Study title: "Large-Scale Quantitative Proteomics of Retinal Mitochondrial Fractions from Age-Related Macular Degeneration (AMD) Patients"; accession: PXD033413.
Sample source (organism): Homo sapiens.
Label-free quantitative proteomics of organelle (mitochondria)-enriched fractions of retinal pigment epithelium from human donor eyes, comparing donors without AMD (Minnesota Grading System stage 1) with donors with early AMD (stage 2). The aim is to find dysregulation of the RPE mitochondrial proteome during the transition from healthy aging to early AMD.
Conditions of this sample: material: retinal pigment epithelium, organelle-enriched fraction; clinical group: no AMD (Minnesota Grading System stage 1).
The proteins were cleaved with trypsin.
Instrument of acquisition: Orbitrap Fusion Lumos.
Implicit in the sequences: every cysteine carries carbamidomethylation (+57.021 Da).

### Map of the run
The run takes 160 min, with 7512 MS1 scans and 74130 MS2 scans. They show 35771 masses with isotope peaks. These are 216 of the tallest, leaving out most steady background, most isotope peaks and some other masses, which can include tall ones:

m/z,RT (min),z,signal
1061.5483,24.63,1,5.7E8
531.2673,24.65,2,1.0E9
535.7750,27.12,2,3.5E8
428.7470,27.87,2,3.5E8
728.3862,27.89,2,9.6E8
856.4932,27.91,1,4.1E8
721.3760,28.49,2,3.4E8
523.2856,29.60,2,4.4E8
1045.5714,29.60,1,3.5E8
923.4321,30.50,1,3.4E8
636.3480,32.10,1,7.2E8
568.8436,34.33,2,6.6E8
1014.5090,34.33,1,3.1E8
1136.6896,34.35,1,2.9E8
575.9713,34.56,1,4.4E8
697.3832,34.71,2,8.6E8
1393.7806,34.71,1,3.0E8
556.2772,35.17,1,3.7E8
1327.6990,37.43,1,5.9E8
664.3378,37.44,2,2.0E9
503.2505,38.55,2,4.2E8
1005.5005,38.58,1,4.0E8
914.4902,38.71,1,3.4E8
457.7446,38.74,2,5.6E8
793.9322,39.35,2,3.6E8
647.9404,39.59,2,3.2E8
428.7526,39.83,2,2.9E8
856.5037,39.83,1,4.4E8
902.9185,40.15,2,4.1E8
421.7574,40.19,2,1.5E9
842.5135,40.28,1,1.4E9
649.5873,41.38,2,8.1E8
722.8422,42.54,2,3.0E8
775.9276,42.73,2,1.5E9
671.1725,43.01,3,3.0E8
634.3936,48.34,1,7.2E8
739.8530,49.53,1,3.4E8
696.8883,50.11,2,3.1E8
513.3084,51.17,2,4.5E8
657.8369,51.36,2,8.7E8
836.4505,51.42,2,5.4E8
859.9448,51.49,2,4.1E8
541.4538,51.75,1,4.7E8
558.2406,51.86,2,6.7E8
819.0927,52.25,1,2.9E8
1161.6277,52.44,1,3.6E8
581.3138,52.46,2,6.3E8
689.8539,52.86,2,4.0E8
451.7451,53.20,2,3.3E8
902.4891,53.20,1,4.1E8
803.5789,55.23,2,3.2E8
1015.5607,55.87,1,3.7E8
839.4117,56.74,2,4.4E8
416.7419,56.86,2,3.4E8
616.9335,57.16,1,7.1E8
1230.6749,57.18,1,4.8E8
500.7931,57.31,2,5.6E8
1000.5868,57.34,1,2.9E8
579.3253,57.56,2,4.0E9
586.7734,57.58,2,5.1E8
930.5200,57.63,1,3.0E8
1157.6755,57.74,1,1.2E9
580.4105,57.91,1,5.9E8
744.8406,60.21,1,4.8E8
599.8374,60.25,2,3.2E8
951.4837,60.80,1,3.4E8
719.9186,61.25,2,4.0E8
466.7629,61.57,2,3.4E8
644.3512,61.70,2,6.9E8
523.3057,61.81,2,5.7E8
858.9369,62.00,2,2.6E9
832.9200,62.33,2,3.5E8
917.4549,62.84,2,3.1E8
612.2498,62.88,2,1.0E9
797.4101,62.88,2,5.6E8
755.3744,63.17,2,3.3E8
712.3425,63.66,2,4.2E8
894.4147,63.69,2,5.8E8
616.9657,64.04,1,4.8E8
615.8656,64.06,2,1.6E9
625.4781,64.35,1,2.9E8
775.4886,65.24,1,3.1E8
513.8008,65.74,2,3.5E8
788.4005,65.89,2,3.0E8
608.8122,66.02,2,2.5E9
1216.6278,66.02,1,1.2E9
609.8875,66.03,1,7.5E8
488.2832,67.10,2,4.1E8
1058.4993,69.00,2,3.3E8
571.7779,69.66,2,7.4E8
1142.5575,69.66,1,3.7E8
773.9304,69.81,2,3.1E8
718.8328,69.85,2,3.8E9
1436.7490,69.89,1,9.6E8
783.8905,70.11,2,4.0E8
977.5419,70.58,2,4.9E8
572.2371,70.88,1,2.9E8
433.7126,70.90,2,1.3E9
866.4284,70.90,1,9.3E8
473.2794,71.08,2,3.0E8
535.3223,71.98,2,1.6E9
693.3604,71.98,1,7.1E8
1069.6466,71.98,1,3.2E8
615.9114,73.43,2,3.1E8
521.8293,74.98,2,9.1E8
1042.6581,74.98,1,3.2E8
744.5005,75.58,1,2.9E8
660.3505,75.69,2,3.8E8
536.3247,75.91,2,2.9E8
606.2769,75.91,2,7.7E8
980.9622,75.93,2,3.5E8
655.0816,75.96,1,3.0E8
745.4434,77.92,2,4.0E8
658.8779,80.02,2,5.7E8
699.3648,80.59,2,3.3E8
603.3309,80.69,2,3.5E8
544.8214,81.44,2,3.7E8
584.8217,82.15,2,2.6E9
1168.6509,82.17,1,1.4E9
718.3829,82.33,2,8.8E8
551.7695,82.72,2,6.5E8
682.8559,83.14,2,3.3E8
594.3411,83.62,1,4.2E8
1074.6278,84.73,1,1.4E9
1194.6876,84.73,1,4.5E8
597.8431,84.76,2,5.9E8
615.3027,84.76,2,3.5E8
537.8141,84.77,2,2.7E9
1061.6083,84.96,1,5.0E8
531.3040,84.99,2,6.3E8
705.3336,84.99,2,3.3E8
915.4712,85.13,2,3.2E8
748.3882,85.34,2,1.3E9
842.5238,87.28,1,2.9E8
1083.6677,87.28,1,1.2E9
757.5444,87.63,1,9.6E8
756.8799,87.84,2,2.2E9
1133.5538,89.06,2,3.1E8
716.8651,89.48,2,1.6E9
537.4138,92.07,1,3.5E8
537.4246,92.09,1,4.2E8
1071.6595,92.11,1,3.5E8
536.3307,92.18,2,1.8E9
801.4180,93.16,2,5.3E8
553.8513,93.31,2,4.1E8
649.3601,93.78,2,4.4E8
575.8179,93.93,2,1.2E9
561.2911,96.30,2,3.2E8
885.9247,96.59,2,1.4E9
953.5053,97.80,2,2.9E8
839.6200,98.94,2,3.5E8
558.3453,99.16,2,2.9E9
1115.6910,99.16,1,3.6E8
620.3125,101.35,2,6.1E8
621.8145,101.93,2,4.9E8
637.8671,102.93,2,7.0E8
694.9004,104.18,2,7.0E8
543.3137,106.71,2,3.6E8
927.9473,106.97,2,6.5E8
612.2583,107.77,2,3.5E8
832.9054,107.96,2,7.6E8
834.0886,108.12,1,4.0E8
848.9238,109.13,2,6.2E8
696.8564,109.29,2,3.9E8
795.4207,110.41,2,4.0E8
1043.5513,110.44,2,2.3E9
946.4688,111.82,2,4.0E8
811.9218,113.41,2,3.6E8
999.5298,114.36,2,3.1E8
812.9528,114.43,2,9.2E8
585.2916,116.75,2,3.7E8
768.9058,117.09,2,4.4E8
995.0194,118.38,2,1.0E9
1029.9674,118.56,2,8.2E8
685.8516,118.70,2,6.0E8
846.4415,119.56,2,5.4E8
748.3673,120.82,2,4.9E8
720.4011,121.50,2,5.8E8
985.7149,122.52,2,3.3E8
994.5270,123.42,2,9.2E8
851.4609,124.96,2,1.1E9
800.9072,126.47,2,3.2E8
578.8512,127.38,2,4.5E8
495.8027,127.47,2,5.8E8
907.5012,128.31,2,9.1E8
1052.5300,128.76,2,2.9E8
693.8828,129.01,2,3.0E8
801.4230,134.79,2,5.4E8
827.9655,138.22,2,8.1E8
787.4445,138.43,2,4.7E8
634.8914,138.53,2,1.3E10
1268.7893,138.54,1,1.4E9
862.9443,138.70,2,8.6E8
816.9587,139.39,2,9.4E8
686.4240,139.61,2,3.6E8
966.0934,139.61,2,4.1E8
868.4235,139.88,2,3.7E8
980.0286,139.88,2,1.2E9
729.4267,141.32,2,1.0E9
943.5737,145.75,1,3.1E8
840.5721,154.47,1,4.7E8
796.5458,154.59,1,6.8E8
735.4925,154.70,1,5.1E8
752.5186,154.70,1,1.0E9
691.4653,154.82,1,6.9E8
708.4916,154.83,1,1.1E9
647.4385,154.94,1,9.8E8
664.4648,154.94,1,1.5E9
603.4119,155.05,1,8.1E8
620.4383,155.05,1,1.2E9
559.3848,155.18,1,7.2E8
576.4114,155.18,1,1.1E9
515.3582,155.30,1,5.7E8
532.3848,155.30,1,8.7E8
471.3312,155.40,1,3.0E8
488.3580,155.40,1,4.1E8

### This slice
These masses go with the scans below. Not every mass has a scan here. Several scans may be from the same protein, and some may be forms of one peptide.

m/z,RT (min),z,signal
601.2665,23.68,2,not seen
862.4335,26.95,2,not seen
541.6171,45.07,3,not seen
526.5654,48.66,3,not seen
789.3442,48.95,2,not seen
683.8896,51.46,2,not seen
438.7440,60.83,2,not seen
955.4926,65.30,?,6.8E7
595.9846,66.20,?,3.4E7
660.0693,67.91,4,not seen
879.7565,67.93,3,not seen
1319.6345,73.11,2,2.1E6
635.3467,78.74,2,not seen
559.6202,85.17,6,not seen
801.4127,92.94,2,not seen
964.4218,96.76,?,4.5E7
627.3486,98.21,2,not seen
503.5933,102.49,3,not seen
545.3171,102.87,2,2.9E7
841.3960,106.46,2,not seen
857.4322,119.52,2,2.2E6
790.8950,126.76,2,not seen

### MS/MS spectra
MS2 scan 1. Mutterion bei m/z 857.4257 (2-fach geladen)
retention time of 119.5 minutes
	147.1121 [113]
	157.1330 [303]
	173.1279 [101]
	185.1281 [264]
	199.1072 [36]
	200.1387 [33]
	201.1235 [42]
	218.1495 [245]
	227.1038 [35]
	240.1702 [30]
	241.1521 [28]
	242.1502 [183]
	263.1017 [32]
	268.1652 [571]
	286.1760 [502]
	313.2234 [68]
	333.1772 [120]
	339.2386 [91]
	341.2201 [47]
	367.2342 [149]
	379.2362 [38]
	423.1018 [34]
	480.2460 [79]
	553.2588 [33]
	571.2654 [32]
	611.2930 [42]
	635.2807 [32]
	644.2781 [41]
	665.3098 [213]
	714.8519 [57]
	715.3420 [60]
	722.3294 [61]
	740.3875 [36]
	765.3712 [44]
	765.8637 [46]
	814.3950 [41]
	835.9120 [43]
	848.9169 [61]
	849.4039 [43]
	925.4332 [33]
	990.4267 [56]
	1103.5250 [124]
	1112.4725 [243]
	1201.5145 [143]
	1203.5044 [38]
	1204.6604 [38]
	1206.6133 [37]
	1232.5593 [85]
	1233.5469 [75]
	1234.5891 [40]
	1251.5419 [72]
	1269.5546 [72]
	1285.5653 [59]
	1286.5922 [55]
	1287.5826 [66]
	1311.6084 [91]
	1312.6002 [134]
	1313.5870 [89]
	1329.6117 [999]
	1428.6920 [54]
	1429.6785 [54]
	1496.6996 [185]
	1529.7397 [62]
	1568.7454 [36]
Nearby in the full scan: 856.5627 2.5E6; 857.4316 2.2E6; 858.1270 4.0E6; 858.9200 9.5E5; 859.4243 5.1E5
Top candidate: unknown

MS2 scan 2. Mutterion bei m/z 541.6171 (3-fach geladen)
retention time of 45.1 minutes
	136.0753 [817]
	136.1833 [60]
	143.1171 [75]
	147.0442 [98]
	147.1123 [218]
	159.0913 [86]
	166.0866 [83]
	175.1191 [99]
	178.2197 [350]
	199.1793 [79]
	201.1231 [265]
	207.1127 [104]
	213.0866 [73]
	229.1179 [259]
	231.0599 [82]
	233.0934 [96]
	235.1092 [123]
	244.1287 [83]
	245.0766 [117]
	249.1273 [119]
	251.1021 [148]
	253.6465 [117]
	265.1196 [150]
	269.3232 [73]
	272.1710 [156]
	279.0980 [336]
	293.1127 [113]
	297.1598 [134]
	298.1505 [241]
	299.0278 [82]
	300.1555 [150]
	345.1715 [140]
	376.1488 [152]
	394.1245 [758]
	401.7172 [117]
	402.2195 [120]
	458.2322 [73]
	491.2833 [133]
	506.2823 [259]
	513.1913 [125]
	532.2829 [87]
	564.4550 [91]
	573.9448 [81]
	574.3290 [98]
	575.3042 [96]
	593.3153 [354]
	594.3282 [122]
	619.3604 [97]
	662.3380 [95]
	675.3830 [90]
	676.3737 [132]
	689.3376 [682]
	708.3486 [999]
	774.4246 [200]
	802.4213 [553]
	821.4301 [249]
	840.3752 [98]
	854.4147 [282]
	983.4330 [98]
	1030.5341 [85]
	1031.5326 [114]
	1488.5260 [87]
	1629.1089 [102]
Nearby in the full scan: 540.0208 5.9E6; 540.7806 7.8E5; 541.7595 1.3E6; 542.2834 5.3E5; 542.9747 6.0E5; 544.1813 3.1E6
Top candidate: SRPSFNLLDSPHPR (99%)
From: Phosphorylase b kinase regulatory subunit alpha, skeletal muscle isoform (PHKA1, P46020)
Matched peaks: 175.1191 y1, 253.6465 y4^2, 272.1710 y2, 297.1598 y5^2, 345.1715 b6^2, 401.7172 b7^2, 402.2195 y7-H2O^2, 506.2823 y4, 575.3042 b5, 593.3153 y5, 689.3376 b6, 708.3486 y6, 774.4246 a7, 802.4213 b7, 821.4301 y7, 1030.5341 b9, 1031.5326 y9-NH3

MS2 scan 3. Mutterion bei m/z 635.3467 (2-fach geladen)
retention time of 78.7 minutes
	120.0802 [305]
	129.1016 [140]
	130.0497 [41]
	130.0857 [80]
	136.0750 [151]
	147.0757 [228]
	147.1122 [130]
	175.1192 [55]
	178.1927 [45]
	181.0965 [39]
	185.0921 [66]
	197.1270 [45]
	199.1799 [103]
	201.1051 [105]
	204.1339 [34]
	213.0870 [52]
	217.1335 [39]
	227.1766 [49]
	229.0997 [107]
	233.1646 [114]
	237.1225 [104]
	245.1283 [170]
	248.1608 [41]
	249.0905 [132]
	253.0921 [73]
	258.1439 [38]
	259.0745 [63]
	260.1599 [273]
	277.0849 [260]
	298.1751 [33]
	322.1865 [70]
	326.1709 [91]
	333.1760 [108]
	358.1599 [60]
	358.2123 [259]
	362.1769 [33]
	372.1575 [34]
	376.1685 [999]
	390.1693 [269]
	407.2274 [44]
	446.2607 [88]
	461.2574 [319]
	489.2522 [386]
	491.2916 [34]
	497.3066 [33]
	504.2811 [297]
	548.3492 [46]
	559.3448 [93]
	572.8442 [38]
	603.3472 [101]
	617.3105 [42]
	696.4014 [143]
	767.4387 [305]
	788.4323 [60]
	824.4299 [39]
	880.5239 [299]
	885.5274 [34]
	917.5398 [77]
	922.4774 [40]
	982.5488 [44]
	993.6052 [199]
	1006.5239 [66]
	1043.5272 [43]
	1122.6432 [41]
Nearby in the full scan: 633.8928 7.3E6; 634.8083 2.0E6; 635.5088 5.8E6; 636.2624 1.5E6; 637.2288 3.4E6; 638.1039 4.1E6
Top candidate: M[Oxidation]ELLAHLLGEK (99%)
From: Glutathione S-transferase kappa 1 (GSTK1, Q9Y2Q3)
Matched peaks: 129.1016 y1-H2O, 130.0857 y1-NH3, 147.1122 y1, 213.0870 b2-CH4SO, 249.0905 a2, 258.1439 y2-H2O, 259.0745 b2-H2O, 277.0849 b2, 322.1865 internal-LAH, 326.1709 b3-CH4SO, 333.1760 y3, 362.1769 a3, 372.1575 b3-H2O, 390.1693 b3, 446.2607 y4, 497.3066 y9^2, 559.3448 y5, 603.3472 p-CH4SO^2, 696.4014 y6, 767.4387 y7, 824.4299 b7, 880.5239 y8, 993.6052 y9, 1122.6432 y10

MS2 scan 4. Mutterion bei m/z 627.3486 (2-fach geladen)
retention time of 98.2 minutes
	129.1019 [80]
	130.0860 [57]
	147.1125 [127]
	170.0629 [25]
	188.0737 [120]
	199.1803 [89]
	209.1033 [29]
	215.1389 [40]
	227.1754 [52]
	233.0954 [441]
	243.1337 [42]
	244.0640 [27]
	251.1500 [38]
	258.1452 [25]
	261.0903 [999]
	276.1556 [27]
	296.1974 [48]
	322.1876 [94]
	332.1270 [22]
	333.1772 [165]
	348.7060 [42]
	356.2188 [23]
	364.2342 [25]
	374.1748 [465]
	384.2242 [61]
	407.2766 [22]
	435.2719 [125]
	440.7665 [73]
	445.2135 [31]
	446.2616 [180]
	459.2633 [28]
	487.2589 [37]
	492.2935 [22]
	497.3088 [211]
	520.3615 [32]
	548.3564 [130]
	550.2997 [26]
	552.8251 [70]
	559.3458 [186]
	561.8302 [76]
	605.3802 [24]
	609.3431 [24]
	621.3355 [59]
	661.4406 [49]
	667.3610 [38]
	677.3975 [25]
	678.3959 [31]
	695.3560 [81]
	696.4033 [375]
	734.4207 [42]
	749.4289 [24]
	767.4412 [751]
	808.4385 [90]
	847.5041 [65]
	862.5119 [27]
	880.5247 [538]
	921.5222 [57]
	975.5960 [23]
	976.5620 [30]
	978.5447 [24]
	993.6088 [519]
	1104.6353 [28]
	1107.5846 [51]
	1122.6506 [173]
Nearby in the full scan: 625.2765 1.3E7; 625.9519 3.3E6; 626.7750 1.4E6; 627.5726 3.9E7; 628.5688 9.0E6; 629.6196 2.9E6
Relative to scan 3, this peptide measures about 16.00 Da lighter. Shared peaks include that scan's y4, y5, y6, y7, y8, y9, y9^2 and y10. Moved by the same mass: scan 3's b2 to 261.0903, b3 to 374.1748, b7 to 808.4385.
Top candidate: MELLAHLLGEK (99%)
From: Glutathione S-transferase kappa 1 (GSTK1, Q9Y2Q3)
Matched peaks: 129.1019 y1-H2O, 130.0860 y1-NH3, 147.1125 y1, 199.1803 internal-LL-CO, 209.1033 internal-AH, 215.1389 internal-EL-CO, 227.1754 internal-LL, 233.0954 a2, 243.1337 internal-EL, 251.1500 internal-HL, 258.1452 y2-H2O, 261.0903 b2, 276.1556 y2, 322.1876 internal-LAH, 333.1772 y3, 348.7060 y6^2, 356.2188 internal-ELL, 364.2342 internal-HLL, 374.1748 b3, 384.2242 y7^2, 435.2719 internal-LLAH, 440.7665 y8^2, 446.2616 y4, 459.2633 a4, 487.2589 b4, 497.3088 y9^2, 552.8251 y10-H2O^2, 559.3458 y5, 561.8302 y10^2, 667.3610 a6, 678.3959 y6-H2O, 695.3560 b6, 696.4033 y6, 749.4289 y7-H2O, 767.4412 y7, 808.4385 b7, 862.5119 y8-H2O, 880.5247 y8, 921.5222 b8, 975.5960 y9-H2O, 978.5447 b9, 993.6088 y9, 1104.6353 y10-H2O, 1107.5846 b10, 1122.6506 y10

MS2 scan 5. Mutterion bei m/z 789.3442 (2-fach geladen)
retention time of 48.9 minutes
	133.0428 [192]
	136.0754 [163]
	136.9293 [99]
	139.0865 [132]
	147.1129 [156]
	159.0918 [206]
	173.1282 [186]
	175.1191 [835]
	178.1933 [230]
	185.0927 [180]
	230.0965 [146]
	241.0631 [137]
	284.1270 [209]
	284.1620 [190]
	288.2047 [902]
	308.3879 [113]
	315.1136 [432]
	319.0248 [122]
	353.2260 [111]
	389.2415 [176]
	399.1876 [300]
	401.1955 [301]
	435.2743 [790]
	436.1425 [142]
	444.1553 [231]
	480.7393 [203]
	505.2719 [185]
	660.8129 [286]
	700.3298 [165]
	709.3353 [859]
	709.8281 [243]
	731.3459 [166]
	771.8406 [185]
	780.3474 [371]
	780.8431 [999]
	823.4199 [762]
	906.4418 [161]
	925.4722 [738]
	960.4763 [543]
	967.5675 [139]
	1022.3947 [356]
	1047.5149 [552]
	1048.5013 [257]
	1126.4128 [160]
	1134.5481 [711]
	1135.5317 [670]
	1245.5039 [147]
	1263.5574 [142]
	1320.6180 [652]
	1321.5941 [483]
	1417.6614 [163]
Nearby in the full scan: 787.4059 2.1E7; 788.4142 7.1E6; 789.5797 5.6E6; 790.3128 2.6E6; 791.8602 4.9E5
Top candidate: CPGESSHICDFIR (99%)
From: Palmitoyl-protein thioesterase 1 (PPT1, P50897)
Matched peaks: 133.0428 a1, 175.1191 y1, 230.0965 a2, 284.1270 internal-PGE, 288.2047 y2, 315.1136 b3, 435.2743 y3, 444.1553 b4, 480.7393 y7^2, 660.8129 y11^2, 700.3298 y12-H2O^2, 709.3353 y12^2, 780.3474 p-H2O^2, 780.8431 p-NH3^2, 823.4199 y6, 960.4763 y7, 1047.5149 y8, 1134.5481 y9, 1263.5574 y10, 1320.6180 y11, 1417.6614 y12

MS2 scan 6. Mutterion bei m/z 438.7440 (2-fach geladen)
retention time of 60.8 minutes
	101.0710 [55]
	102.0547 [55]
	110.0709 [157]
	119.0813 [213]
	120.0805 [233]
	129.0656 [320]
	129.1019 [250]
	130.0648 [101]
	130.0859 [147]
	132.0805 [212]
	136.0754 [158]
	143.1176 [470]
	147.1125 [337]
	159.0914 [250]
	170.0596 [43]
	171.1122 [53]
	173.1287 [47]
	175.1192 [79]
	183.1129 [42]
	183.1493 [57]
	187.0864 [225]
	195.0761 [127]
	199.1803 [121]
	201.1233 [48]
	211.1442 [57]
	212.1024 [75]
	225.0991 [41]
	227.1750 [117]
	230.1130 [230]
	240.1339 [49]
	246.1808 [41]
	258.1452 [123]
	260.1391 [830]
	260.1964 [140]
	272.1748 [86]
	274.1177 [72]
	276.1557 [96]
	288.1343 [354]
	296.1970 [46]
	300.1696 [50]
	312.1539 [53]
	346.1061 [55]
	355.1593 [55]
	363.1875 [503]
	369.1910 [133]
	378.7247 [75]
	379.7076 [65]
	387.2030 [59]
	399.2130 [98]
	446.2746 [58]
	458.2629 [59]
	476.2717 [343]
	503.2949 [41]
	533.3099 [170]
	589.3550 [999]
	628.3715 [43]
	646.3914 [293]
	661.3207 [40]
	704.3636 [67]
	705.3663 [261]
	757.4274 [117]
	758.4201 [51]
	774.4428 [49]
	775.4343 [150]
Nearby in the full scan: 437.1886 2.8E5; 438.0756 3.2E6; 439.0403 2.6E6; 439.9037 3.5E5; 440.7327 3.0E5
Top candidate: TWLLSEK (99%)
From: Protein kish-B (TMEM167B, Q9NRX6)
Matched peaks: 102.0547 imm. E, 129.1019 y1-H2O, 130.0859 y1-NH3, 147.1125 y1, 159.0914 imm. W, 173.1287 internal-LS-CO, 183.1129 internal-LS-H2O, 199.1803 internal-LL-CO, 201.1233 internal-LS, 227.1750 internal-LL, 258.1452 y2-H2O, 260.1391 a2, 272.1748 internal-WL-CO, 276.1557 y2, 288.1343 b2, 300.1696 internal-WL, 363.1875 y3, 379.7076 y6-NH3^2, 458.2629 y4-H2O, 476.2717 y4, 589.3550 y5, 757.4274 y6-H2O, 775.4343 y6

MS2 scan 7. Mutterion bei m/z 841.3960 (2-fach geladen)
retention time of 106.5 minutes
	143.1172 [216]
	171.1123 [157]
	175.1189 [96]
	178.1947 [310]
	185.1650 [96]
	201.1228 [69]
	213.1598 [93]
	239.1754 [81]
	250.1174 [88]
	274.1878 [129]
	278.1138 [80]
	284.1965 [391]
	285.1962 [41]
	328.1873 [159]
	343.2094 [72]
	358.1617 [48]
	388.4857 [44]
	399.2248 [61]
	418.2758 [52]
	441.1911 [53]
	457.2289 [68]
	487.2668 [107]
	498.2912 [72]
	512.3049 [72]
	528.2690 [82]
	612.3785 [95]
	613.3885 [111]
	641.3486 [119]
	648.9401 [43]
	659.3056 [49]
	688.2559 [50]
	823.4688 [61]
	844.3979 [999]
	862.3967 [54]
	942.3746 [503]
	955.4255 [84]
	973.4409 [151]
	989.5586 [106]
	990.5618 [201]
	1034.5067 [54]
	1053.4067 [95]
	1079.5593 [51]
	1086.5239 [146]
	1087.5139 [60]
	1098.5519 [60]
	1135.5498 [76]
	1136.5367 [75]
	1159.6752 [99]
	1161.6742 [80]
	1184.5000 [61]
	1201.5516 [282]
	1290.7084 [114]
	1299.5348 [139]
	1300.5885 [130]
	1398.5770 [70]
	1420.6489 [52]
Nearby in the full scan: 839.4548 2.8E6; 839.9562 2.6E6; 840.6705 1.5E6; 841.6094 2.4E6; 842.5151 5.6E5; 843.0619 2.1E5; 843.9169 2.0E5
Top candidate: AVLVDLEPGTMDS[Phospho]VR (98%)
From: Tubulin beta-4B chain (TUBB4B, P68371) (or a close relative)
Matched peaks: 143.1172 a2, 171.1123 b2, 175.1189 y1, 185.1650 internal-VL-CO, 213.1598 internal-VL, 274.1878 y2, 284.1965 b3, 328.1873 internal-LVD, 343.2094 y3-H3PO4, 358.1617 internal-DLE, 457.2289 internal-VDLE, 498.2912 b5, 844.3979 y8-H3PO4, 942.3746 y8, 973.4409 y9-H3PO4, 1053.4067 y9-H2O, 1086.5239 y10-H3PO4, 1184.5000 y10, 1201.5516 y11-H3PO4, 1299.5348 y11

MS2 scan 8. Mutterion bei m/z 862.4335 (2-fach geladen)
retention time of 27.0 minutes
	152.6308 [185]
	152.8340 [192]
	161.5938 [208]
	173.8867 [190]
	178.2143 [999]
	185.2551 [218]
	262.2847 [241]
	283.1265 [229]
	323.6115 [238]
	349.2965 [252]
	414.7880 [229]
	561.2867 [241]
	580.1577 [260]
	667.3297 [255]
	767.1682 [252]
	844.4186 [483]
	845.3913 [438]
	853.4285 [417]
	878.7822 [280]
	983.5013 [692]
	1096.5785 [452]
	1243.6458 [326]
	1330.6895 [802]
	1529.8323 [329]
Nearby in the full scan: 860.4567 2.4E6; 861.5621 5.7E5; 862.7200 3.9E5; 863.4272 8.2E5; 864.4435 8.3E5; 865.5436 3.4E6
Top candidate: QQHSFIGSTNNHVVR (90%)
From: Plakophilin-4 (PKP4, Q99569)
Matched peaks: 853.4285 p-H2O^2, 983.5013 y9, 1096.5785 y10, 1243.6458 y11, 1330.6895 y12

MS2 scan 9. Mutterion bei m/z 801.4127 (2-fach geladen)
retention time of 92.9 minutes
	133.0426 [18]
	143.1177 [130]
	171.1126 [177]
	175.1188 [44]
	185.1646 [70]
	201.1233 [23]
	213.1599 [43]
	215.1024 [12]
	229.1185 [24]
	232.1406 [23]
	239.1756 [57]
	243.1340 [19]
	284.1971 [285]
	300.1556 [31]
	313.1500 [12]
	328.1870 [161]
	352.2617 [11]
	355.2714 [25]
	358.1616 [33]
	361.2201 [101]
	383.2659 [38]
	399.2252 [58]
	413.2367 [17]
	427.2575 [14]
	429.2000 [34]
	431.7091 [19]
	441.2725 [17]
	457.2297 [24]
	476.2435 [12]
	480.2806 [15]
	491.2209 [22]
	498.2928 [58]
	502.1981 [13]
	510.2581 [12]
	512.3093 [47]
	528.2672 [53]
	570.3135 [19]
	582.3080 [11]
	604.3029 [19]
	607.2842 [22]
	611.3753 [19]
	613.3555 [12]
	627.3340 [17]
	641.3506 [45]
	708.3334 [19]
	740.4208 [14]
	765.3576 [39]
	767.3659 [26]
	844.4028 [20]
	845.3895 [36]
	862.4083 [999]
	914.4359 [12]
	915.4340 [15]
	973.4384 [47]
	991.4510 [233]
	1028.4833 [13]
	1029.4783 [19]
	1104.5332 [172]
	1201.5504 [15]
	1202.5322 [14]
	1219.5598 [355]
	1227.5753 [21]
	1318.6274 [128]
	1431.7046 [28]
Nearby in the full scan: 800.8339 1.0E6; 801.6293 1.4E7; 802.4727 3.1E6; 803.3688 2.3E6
Compared with scan 7, this peptide measures about 79.97 Da lighter. Recurring here: scan 7's b2, b3, b5 and y1. Moved by the same mass: that scan's y8 to 862.4083, y10 to 1104.5332, y11 to 1219.5598.
Top candidate: AVLVDLEPGTMDSVR (99%)
From: Tubulin beta-4B chain (TUBB4B, P68371) (or a close relative)
Matched peaks: 143.1177 a2, 171.1126 b2, 175.1188 y1, 185.1646 internal-VL-CO, 201.1233 internal-DL-CO, 213.1599 internal-VL, 215.1024 internal-VD, 229.1185 internal-DL, 243.1340 internal-LE, 284.1971 b3, 328.1870 internal-LVD, 355.2714 a4, 358.1616 internal-DLE, 361.2201 y3, 383.2659 b4, 427.2575 internal-VLVD, 431.7091 y8^2, 441.2725 internal-LVDL, 457.2297 internal-VDLE, 476.2435 y4, 480.2806 b5-H2O, 498.2928 b5, 502.1981 internal-PGTMD, 607.2842 y5, 611.3753 b6, 708.3334 y6, 740.4208 b7, 765.3576 y7, 844.4028 y8-H2O, 845.3895 y8-NH3, 862.4083 y8, 973.4384 y9-H2O, 991.4510 y9, 1104.5332 y10, 1201.5504 y11-H2O, 1202.5322 y11-NH3, 1219.5598 y11, 1318.6274 y12, 1431.7046 y13

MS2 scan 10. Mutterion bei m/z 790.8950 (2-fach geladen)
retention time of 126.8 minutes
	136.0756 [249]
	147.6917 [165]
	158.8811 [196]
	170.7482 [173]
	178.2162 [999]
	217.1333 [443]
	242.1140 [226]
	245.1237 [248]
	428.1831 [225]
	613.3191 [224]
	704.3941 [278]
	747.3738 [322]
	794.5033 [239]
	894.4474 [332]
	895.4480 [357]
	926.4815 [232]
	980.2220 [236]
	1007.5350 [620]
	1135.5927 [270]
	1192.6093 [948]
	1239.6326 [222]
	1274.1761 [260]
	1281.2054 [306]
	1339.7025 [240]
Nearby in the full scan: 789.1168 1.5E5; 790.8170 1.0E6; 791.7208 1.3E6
Top candidate: SGPFGQIFRPDNFV (90%)
From: Tubulin beta-4B chain (TUBB4B, P68371) (or a close relative)
Matched peaks: 242.1140 b3, 747.3738 y6, 894.4474 y7, 895.4480 y7 isotope, 1007.5350 y8, 1135.5927 y9, 1192.6093 y10

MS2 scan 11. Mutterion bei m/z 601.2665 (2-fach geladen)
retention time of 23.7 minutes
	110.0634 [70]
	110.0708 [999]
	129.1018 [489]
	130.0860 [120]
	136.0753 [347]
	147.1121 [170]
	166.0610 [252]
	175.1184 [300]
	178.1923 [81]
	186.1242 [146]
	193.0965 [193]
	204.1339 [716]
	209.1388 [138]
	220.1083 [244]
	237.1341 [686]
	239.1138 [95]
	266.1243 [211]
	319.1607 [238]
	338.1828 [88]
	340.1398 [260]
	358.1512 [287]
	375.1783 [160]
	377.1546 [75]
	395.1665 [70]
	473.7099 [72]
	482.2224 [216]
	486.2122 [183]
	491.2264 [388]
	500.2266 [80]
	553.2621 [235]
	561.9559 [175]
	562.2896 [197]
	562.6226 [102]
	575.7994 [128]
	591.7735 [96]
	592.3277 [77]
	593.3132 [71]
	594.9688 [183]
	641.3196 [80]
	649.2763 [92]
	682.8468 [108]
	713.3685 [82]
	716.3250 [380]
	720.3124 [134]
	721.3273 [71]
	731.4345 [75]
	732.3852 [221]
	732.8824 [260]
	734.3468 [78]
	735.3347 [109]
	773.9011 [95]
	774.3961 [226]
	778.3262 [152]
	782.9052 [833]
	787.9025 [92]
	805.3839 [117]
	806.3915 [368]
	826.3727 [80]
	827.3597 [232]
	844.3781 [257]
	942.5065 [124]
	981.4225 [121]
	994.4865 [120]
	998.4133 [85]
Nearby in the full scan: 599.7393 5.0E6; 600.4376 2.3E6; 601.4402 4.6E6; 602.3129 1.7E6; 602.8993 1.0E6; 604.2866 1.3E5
Top candidate: no confident match

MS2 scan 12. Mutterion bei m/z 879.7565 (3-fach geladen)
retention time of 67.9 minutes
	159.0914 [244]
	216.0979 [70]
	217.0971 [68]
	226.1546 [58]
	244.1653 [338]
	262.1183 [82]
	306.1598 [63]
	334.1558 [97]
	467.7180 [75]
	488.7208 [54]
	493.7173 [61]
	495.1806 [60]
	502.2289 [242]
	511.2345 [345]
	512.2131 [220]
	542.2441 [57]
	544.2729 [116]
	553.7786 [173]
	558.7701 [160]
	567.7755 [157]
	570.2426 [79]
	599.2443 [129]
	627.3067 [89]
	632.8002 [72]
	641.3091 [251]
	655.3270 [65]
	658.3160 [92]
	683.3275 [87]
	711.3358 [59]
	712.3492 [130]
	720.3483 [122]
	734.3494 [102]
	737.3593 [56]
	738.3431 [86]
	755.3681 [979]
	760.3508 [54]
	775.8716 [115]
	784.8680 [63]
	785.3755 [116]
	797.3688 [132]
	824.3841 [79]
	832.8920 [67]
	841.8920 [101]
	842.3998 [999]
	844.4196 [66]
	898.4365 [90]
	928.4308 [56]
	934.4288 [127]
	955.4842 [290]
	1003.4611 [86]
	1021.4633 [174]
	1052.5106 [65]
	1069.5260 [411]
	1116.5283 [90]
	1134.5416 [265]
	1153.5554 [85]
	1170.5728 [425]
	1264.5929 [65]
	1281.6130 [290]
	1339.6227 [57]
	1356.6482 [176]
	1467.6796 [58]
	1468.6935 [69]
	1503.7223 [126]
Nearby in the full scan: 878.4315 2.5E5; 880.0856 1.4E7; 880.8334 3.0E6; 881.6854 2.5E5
Top candidate: FNGGGHINHSIFWTNLSPNGGGEPK (99%)
From: Superoxide dismutase [Mn], mitochondrial (SOD2, P04179)
Matched peaks: 159.0914 imm. W, 216.0979 internal-TN, 226.1546 y2-H2O, 244.1653 y2, 262.1183 b2, 306.1598 internal-FW-CO, 334.1558 internal-FW, 467.7180 b9^2, 502.2289 b10-H2O^2, 511.2345 b10^2, 512.2131 internal-PNGGGE, 542.2441 a6, 544.2729 y6, 558.7701 b11-H2O^2, 567.7755 b11^2, 570.2426 b6, 632.8002 b12-NH3^2, 641.3091 b12^2, 655.3270 a7, 658.3160 y7, 683.3275 b7, 734.3494 b13^2, 737.3593 y8-H2O, 738.3431 y8-NH3, 755.3681 y8, 775.8716 b14-H2O^2, 784.8680 b14^2, 785.3755 b14^2 isotope, 797.3688 b8, 824.3841 y9-H2O, 832.8920 b15-H2O^2, 841.8920 b15^2, 842.3998 y9, 898.4365 b16^2, 934.4288 b9, 955.4842 y10, 1021.4633 b10, 1069.5260 y11, 1116.5283 b11-H2O, 1134.5416 b11, 1153.5554 y12-NH3, 1170.5728 y12, 1264.5929 b12-NH3, 1281.6130 b12, 1339.6227 y13-NH3, 1356.6482 y13, 1467.6796 b13, 1468.6935 b13 isotope, 1503.7223 y14

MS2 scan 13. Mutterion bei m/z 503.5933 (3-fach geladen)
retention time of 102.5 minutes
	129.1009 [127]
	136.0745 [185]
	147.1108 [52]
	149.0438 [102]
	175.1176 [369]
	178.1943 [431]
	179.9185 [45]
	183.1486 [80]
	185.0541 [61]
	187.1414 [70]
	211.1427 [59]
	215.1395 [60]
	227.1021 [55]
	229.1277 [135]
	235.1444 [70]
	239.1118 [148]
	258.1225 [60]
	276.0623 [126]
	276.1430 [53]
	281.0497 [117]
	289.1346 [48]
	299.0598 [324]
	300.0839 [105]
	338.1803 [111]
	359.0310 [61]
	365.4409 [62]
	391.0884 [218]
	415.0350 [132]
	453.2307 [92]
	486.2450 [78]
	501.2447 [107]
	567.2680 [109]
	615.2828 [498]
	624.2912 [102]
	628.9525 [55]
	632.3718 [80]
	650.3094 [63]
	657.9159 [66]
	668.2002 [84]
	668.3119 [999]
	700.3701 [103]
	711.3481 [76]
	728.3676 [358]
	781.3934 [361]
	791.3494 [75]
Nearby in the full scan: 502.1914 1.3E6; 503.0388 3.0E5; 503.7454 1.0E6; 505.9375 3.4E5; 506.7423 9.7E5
Top candidate: HTVYNIITNFMR (99%)
From: MMS19 nucleotide excision repair protein homolog (MMS19, Q96T76)
Matched peaks: 136.0745 imm. Y, 175.1176 y1, 187.1414 internal-IT-CO, 215.1395 internal-IT, 239.1118 b2, 289.1346 y2-NH3, 338.1803 b3, 453.2307 y3, 501.2447 b4, 567.2680 y4, 615.2828 b5, 650.3094 y5-H2O, 668.3119 y5, 700.3701 a6, 711.3481 b6-NH3, 728.3676 b6, 781.3934 y6

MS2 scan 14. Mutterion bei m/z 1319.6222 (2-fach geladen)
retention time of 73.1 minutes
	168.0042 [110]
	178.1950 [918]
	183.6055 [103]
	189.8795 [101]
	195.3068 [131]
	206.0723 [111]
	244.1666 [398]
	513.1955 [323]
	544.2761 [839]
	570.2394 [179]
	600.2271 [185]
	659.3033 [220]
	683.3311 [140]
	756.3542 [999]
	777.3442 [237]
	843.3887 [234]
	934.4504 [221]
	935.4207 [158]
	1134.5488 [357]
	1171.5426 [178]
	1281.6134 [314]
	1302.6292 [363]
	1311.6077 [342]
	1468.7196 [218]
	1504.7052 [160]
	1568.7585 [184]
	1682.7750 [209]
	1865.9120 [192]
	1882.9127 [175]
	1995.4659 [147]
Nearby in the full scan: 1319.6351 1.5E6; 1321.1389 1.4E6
Relative to scan 12, the neutral mass is about 0.98 Da heavier. The peaks in common include scan 12's b6, b7, b11, b12, y2 and y6. Shifted by that mass: that scan's y7 to 659.3033, y8 to 756.3542, y9 to 843.3887, y12 to 1171.5426, y14 to 1504.7052.
Top candidate: FNGGGHINHSIFWTNLSPN[Deamidated]GGGEPK (99%)
From: Superoxide dismutase [Mn], mitochondrial (SOD2, P04179)
Matched peaks: 244.1666 y2, 513.1955 internal-PN[Deamidated]GGGE, 544.2761 y6, 570.2394 b6, 659.3033 y7, 683.3311 b7, 756.3542 y8, 843.3887 y9, 1134.5488 b11, 1171.5426 y12, 1281.6134 b12, 1504.7052 y14, 1568.7585 b14, 1682.7750 b15, 1882.9127 b17

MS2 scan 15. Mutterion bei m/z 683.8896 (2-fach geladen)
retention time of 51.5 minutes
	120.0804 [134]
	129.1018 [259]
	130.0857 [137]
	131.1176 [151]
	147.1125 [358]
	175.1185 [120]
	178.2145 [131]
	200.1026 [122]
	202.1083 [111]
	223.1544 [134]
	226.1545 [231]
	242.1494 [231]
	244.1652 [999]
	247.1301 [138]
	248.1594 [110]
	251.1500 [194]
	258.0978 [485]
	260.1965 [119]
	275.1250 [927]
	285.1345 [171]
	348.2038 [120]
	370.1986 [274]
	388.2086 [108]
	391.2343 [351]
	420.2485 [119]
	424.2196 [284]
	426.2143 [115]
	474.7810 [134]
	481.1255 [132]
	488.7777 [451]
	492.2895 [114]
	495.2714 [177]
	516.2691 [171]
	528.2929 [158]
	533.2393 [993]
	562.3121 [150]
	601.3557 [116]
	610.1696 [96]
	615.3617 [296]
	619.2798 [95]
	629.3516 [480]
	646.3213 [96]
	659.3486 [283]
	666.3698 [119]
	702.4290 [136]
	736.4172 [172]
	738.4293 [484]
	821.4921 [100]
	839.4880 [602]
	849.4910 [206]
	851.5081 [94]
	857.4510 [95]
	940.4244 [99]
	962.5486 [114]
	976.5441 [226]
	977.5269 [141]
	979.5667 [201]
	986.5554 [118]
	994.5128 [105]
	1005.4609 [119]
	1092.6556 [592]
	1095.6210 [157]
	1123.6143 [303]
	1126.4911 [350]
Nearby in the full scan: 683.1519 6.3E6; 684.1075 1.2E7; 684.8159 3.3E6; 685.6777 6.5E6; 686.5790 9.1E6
Top candidate: HHLQIPIHFPK (99%)
From: Glutathione S-transferase kappa 1 (GSTK1, Q9Y2Q3)
Matched peaks: 120.0804 imm. F, 129.1018 y1-H2O, 130.0857 y1-NH3, 147.1125 y1, 223.1544 internal-HL-CO, 226.1545 y2-H2O, 242.1494 internal-LQ, 244.1652 y2, 247.1301 a2, 251.1500 internal-HL, 275.1250 b2, 285.1345 internal-HF, 348.2038 internal-PIH, 370.1986 b3-H2O, 388.2086 b3, 391.2343 y3, 420.2485 b7^2, 488.7777 b8^2, 492.2895 internal-HLQI, 495.2714 internal-PIHF, 516.2691 b4, 528.2929 y4, 562.3121 b9^2, 601.3557 a5, 615.3617 y10^2, 629.3516 b5, 738.4293 y6, 839.4880 b7, 851.5081 y7, 962.5486 y8-NH3, 976.5441 b8, 979.5667 y8, 1092.6556 y9, 1095.6210 a9, 1123.6143 b9

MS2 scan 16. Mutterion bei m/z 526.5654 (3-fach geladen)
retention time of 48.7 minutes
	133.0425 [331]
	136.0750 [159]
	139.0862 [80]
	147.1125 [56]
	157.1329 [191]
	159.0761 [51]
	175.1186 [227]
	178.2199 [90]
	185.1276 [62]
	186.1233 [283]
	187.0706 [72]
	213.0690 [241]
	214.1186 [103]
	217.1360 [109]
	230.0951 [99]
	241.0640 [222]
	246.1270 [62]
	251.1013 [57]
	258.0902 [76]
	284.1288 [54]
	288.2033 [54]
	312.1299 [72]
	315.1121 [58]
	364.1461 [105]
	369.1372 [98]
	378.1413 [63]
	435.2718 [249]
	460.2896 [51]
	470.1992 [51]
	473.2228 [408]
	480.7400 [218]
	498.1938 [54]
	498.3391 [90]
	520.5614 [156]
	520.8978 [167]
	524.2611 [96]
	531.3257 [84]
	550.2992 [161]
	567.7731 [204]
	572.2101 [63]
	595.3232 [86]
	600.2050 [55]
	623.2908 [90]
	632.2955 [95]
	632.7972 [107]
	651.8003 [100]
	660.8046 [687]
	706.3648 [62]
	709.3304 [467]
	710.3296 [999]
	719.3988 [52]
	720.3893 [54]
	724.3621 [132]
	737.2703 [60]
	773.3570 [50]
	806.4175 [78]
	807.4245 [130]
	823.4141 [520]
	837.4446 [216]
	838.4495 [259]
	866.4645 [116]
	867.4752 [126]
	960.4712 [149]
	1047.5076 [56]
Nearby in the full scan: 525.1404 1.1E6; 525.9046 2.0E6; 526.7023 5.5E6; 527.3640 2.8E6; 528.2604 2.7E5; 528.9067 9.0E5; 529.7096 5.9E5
Same neutral mass as scan 5, in a different charge state and at about the same time. Shared peaks include scan 5's y2, y3, y6, y7, y7^2, y8, y11^2 and y12^2.
Top candidate: CPGESSHICDFIR (99%)
From: Palmitoyl-protein thioesterase 1 (PPT1, P50897)
Matched peaks: 133.0425 a1, 159.0761 internal-GE-CO, 175.1186 y1, 187.0706 internal-GE, 230.0951 a2, 258.0902 b2, 288.2033 y2, 312.1299 internal-SSH, 315.1121 b3, 369.1372 b7-H2O^2, 378.1413 b7^2, 435.2718 y3, 473.2228 y12^3, 480.7400 y7^2, 520.5614 p-H2O^3, 520.8978 p-H2O^3 isotope, 524.2611 y8^2, 550.2992 y4, 567.7731 y9^2, 572.2101 b10^2, 600.2050 b6-H2O, 623.2908 y10-H2O^2, 632.2955 y10^2, 632.7972 y10^2 isotope, 651.8003 y11-H2O^2, 660.8046 y11^2, 709.3304 y12^2, 710.3296 y5, 737.2703 b7-H2O, 823.4141 y6, 960.4712 y7, 1047.5076 y8

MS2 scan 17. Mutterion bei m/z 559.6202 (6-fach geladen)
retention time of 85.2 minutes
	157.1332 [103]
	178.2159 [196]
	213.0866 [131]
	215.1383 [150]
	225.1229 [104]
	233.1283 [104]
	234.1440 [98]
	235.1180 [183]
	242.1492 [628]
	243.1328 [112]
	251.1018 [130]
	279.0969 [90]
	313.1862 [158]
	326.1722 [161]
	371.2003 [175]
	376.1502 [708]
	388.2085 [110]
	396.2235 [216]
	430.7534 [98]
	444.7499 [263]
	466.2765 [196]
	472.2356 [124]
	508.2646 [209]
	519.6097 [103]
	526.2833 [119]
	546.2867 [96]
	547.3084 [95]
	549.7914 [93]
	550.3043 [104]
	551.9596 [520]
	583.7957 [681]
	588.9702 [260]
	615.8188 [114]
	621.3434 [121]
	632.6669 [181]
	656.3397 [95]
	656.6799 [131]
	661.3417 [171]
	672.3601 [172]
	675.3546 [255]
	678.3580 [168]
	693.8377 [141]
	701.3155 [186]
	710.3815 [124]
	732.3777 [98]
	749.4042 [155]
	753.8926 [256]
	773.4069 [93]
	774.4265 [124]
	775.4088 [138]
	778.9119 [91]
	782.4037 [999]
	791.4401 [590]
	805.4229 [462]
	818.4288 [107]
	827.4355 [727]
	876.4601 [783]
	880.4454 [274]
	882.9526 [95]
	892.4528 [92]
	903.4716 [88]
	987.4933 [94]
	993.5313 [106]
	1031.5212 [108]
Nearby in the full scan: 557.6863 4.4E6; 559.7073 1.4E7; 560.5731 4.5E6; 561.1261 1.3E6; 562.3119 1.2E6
Top candidate: KHSLPDLPYDYGALEPHINAQIMQLHHSK (99%)
From: Superoxide dismutase [Mn], mitochondrial (SOD2, P04179)
Matched peaks: 213.0866 internal-PD, 215.1383 internal-LE-CO, 225.1229 internal-LE-H2O, 234.1440 y2, 235.1180 internal-PH, 242.1492 internal-QI, 243.1328 internal-LE, 251.1018 internal-YD-CO, 279.0969 internal-YD, 313.1862 internal-AQI, 326.1722 internal-LPD, 371.2003 y3, 376.1502 internal-PYD, 388.2085 internal-LHH, 396.2235 b7^2, 444.7499 b8^2, 466.2765 b4, 508.2646 y4, 519.6097 y13^3, 526.2833 b9^2, 551.9596 y14^3, 583.7957 b10^2, 621.3434 y5, 632.6669 y16^3, 656.3397 y17^3, 656.6799 y17^3 isotope, 661.3417 internal-PHINAQ, 675.3546 y18^3, 678.3580 b6, 693.8377 b12^2, 701.3155 internal-PDLPYD, 710.3815 y12^2, 732.3777 y6-NH3, 749.4042 y6, 778.9119 y13^2, 791.4401 b7, 818.4288 y14-H2O^2, 827.4355 y14^2, 880.4454 y7, 882.9526 y15-H2O^2, 892.4528 y23^3, 993.5313 y8

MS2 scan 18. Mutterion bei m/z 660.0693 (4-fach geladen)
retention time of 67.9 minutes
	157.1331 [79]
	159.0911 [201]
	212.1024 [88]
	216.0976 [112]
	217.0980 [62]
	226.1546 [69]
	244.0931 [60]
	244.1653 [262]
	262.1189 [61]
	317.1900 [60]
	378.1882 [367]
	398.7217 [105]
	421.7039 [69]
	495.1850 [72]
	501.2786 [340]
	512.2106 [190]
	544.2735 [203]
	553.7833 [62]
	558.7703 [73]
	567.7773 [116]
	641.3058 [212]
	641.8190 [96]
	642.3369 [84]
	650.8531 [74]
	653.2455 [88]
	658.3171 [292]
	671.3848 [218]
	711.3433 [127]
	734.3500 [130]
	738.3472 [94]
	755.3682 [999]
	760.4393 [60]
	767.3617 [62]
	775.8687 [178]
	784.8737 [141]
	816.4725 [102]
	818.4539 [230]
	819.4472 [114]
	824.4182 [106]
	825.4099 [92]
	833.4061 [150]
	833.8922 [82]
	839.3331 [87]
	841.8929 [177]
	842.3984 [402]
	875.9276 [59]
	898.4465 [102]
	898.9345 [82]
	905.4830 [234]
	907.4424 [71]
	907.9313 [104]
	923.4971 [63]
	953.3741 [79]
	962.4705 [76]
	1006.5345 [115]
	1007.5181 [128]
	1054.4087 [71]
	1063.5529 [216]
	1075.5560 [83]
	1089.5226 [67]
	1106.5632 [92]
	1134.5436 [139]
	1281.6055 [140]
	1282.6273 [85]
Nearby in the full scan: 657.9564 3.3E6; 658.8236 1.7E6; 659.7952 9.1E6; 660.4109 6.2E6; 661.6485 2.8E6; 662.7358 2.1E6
The same neutral mass as scan 12, at another charge and at about the same time. The peaks in common include scan 12's b14^2, b15^2, b16^2, y2, y6, y7, y8 and y9.
Top candidate: FNGGGHINHSIFWTNLSPNGGGEPK (90%)
From: Superoxide dismutase [Mn], mitochondrial (SOD2, P04179)
Matched peaks: 159.0911 imm. W, 212.1024 internal-PN, 216.0976 internal-TN, 226.1546 y2-H2O, 244.0931 internal-GGE, 244.1653 y2, 262.1189 b2, 378.1882 y8^2, 421.7039 y9^2, 512.2106 internal-PNGGGE, 544.2735 y6, 558.7703 b11-H2O^2, 567.7773 b11^2, 641.3058 b12^2, 658.3171 y7, 734.3500 b13^2, 738.3472 y8-NH3, 755.3682 y8, 775.8687 b14-H2O^2, 784.8737 b14^2, 841.8929 b15^2, 842.3984 y9, 898.4465 b16^2, 1134.5436 b11, 1281.6055 b12

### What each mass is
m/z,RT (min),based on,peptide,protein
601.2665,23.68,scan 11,no label,-
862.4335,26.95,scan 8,QQHSFIGSTNNHVVR,PKP4
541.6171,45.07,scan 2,SRPSFNLLDSPHPR,PHKA1
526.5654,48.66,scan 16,CPGESSHICDFIR,PPT1
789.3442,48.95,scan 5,CPGESSHICDFIR,PPT1
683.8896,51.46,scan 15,HHLQIPIHFPK,GSTK1
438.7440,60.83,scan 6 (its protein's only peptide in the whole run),TWLLSEK,TMEM167B (rests on one peptide)
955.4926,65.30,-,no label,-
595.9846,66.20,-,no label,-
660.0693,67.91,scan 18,FNGGGHINHSIFWTNLSPNGGGEPK,SOD2
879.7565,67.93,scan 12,FNGGGHINHSIFWTNLSPNGGGEPK,SOD2
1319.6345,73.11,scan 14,FNGGGHINHSIFWTNLSPN[Deamidated]GGGEPK,SOD2
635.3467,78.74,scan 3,M[Oxidation]ELLAHLLGEK,GSTK1
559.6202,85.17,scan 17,KHSLPDLPYDYGALEPHINAQIMQLHHSK,SOD2
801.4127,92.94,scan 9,AVLVDLEPGTMDSVR,TUBB4B (or a close relative)
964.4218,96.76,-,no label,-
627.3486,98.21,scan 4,MELLAHLLGEK,GSTK1
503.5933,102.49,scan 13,HTVYNIITNFMR,MMS19
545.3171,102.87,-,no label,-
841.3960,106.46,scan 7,AVLVDLEPGTMDS[Phospho]VR,TUBB4B (or a close relative)
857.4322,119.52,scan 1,no label,-
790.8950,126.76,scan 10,SGPFGQIFRPDNFV,TUBB4B (or a close relative)

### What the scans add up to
- Scans 3, 4 and 15: 2 peptides of Glutathione S-transferase kappa 1 (GSTK1, Q9Y2Q3). These scans cover residues 75-85 and 203-213 of its 226 residues.
- Scans 7, 9 and 10: 2 peptides of Tubulin beta-4B chain (TUBB4B, P68371). These scans cover residues 63-91 of its 445 residues. Each could also come from a close relative.
- Scans 12, 14, 17 and 18: 2 peptides of Superoxide dismutase [Mn], mitochondrial (SOD2, P04179). These scans cover residues 25-53 and 90-114 of its 222 residues.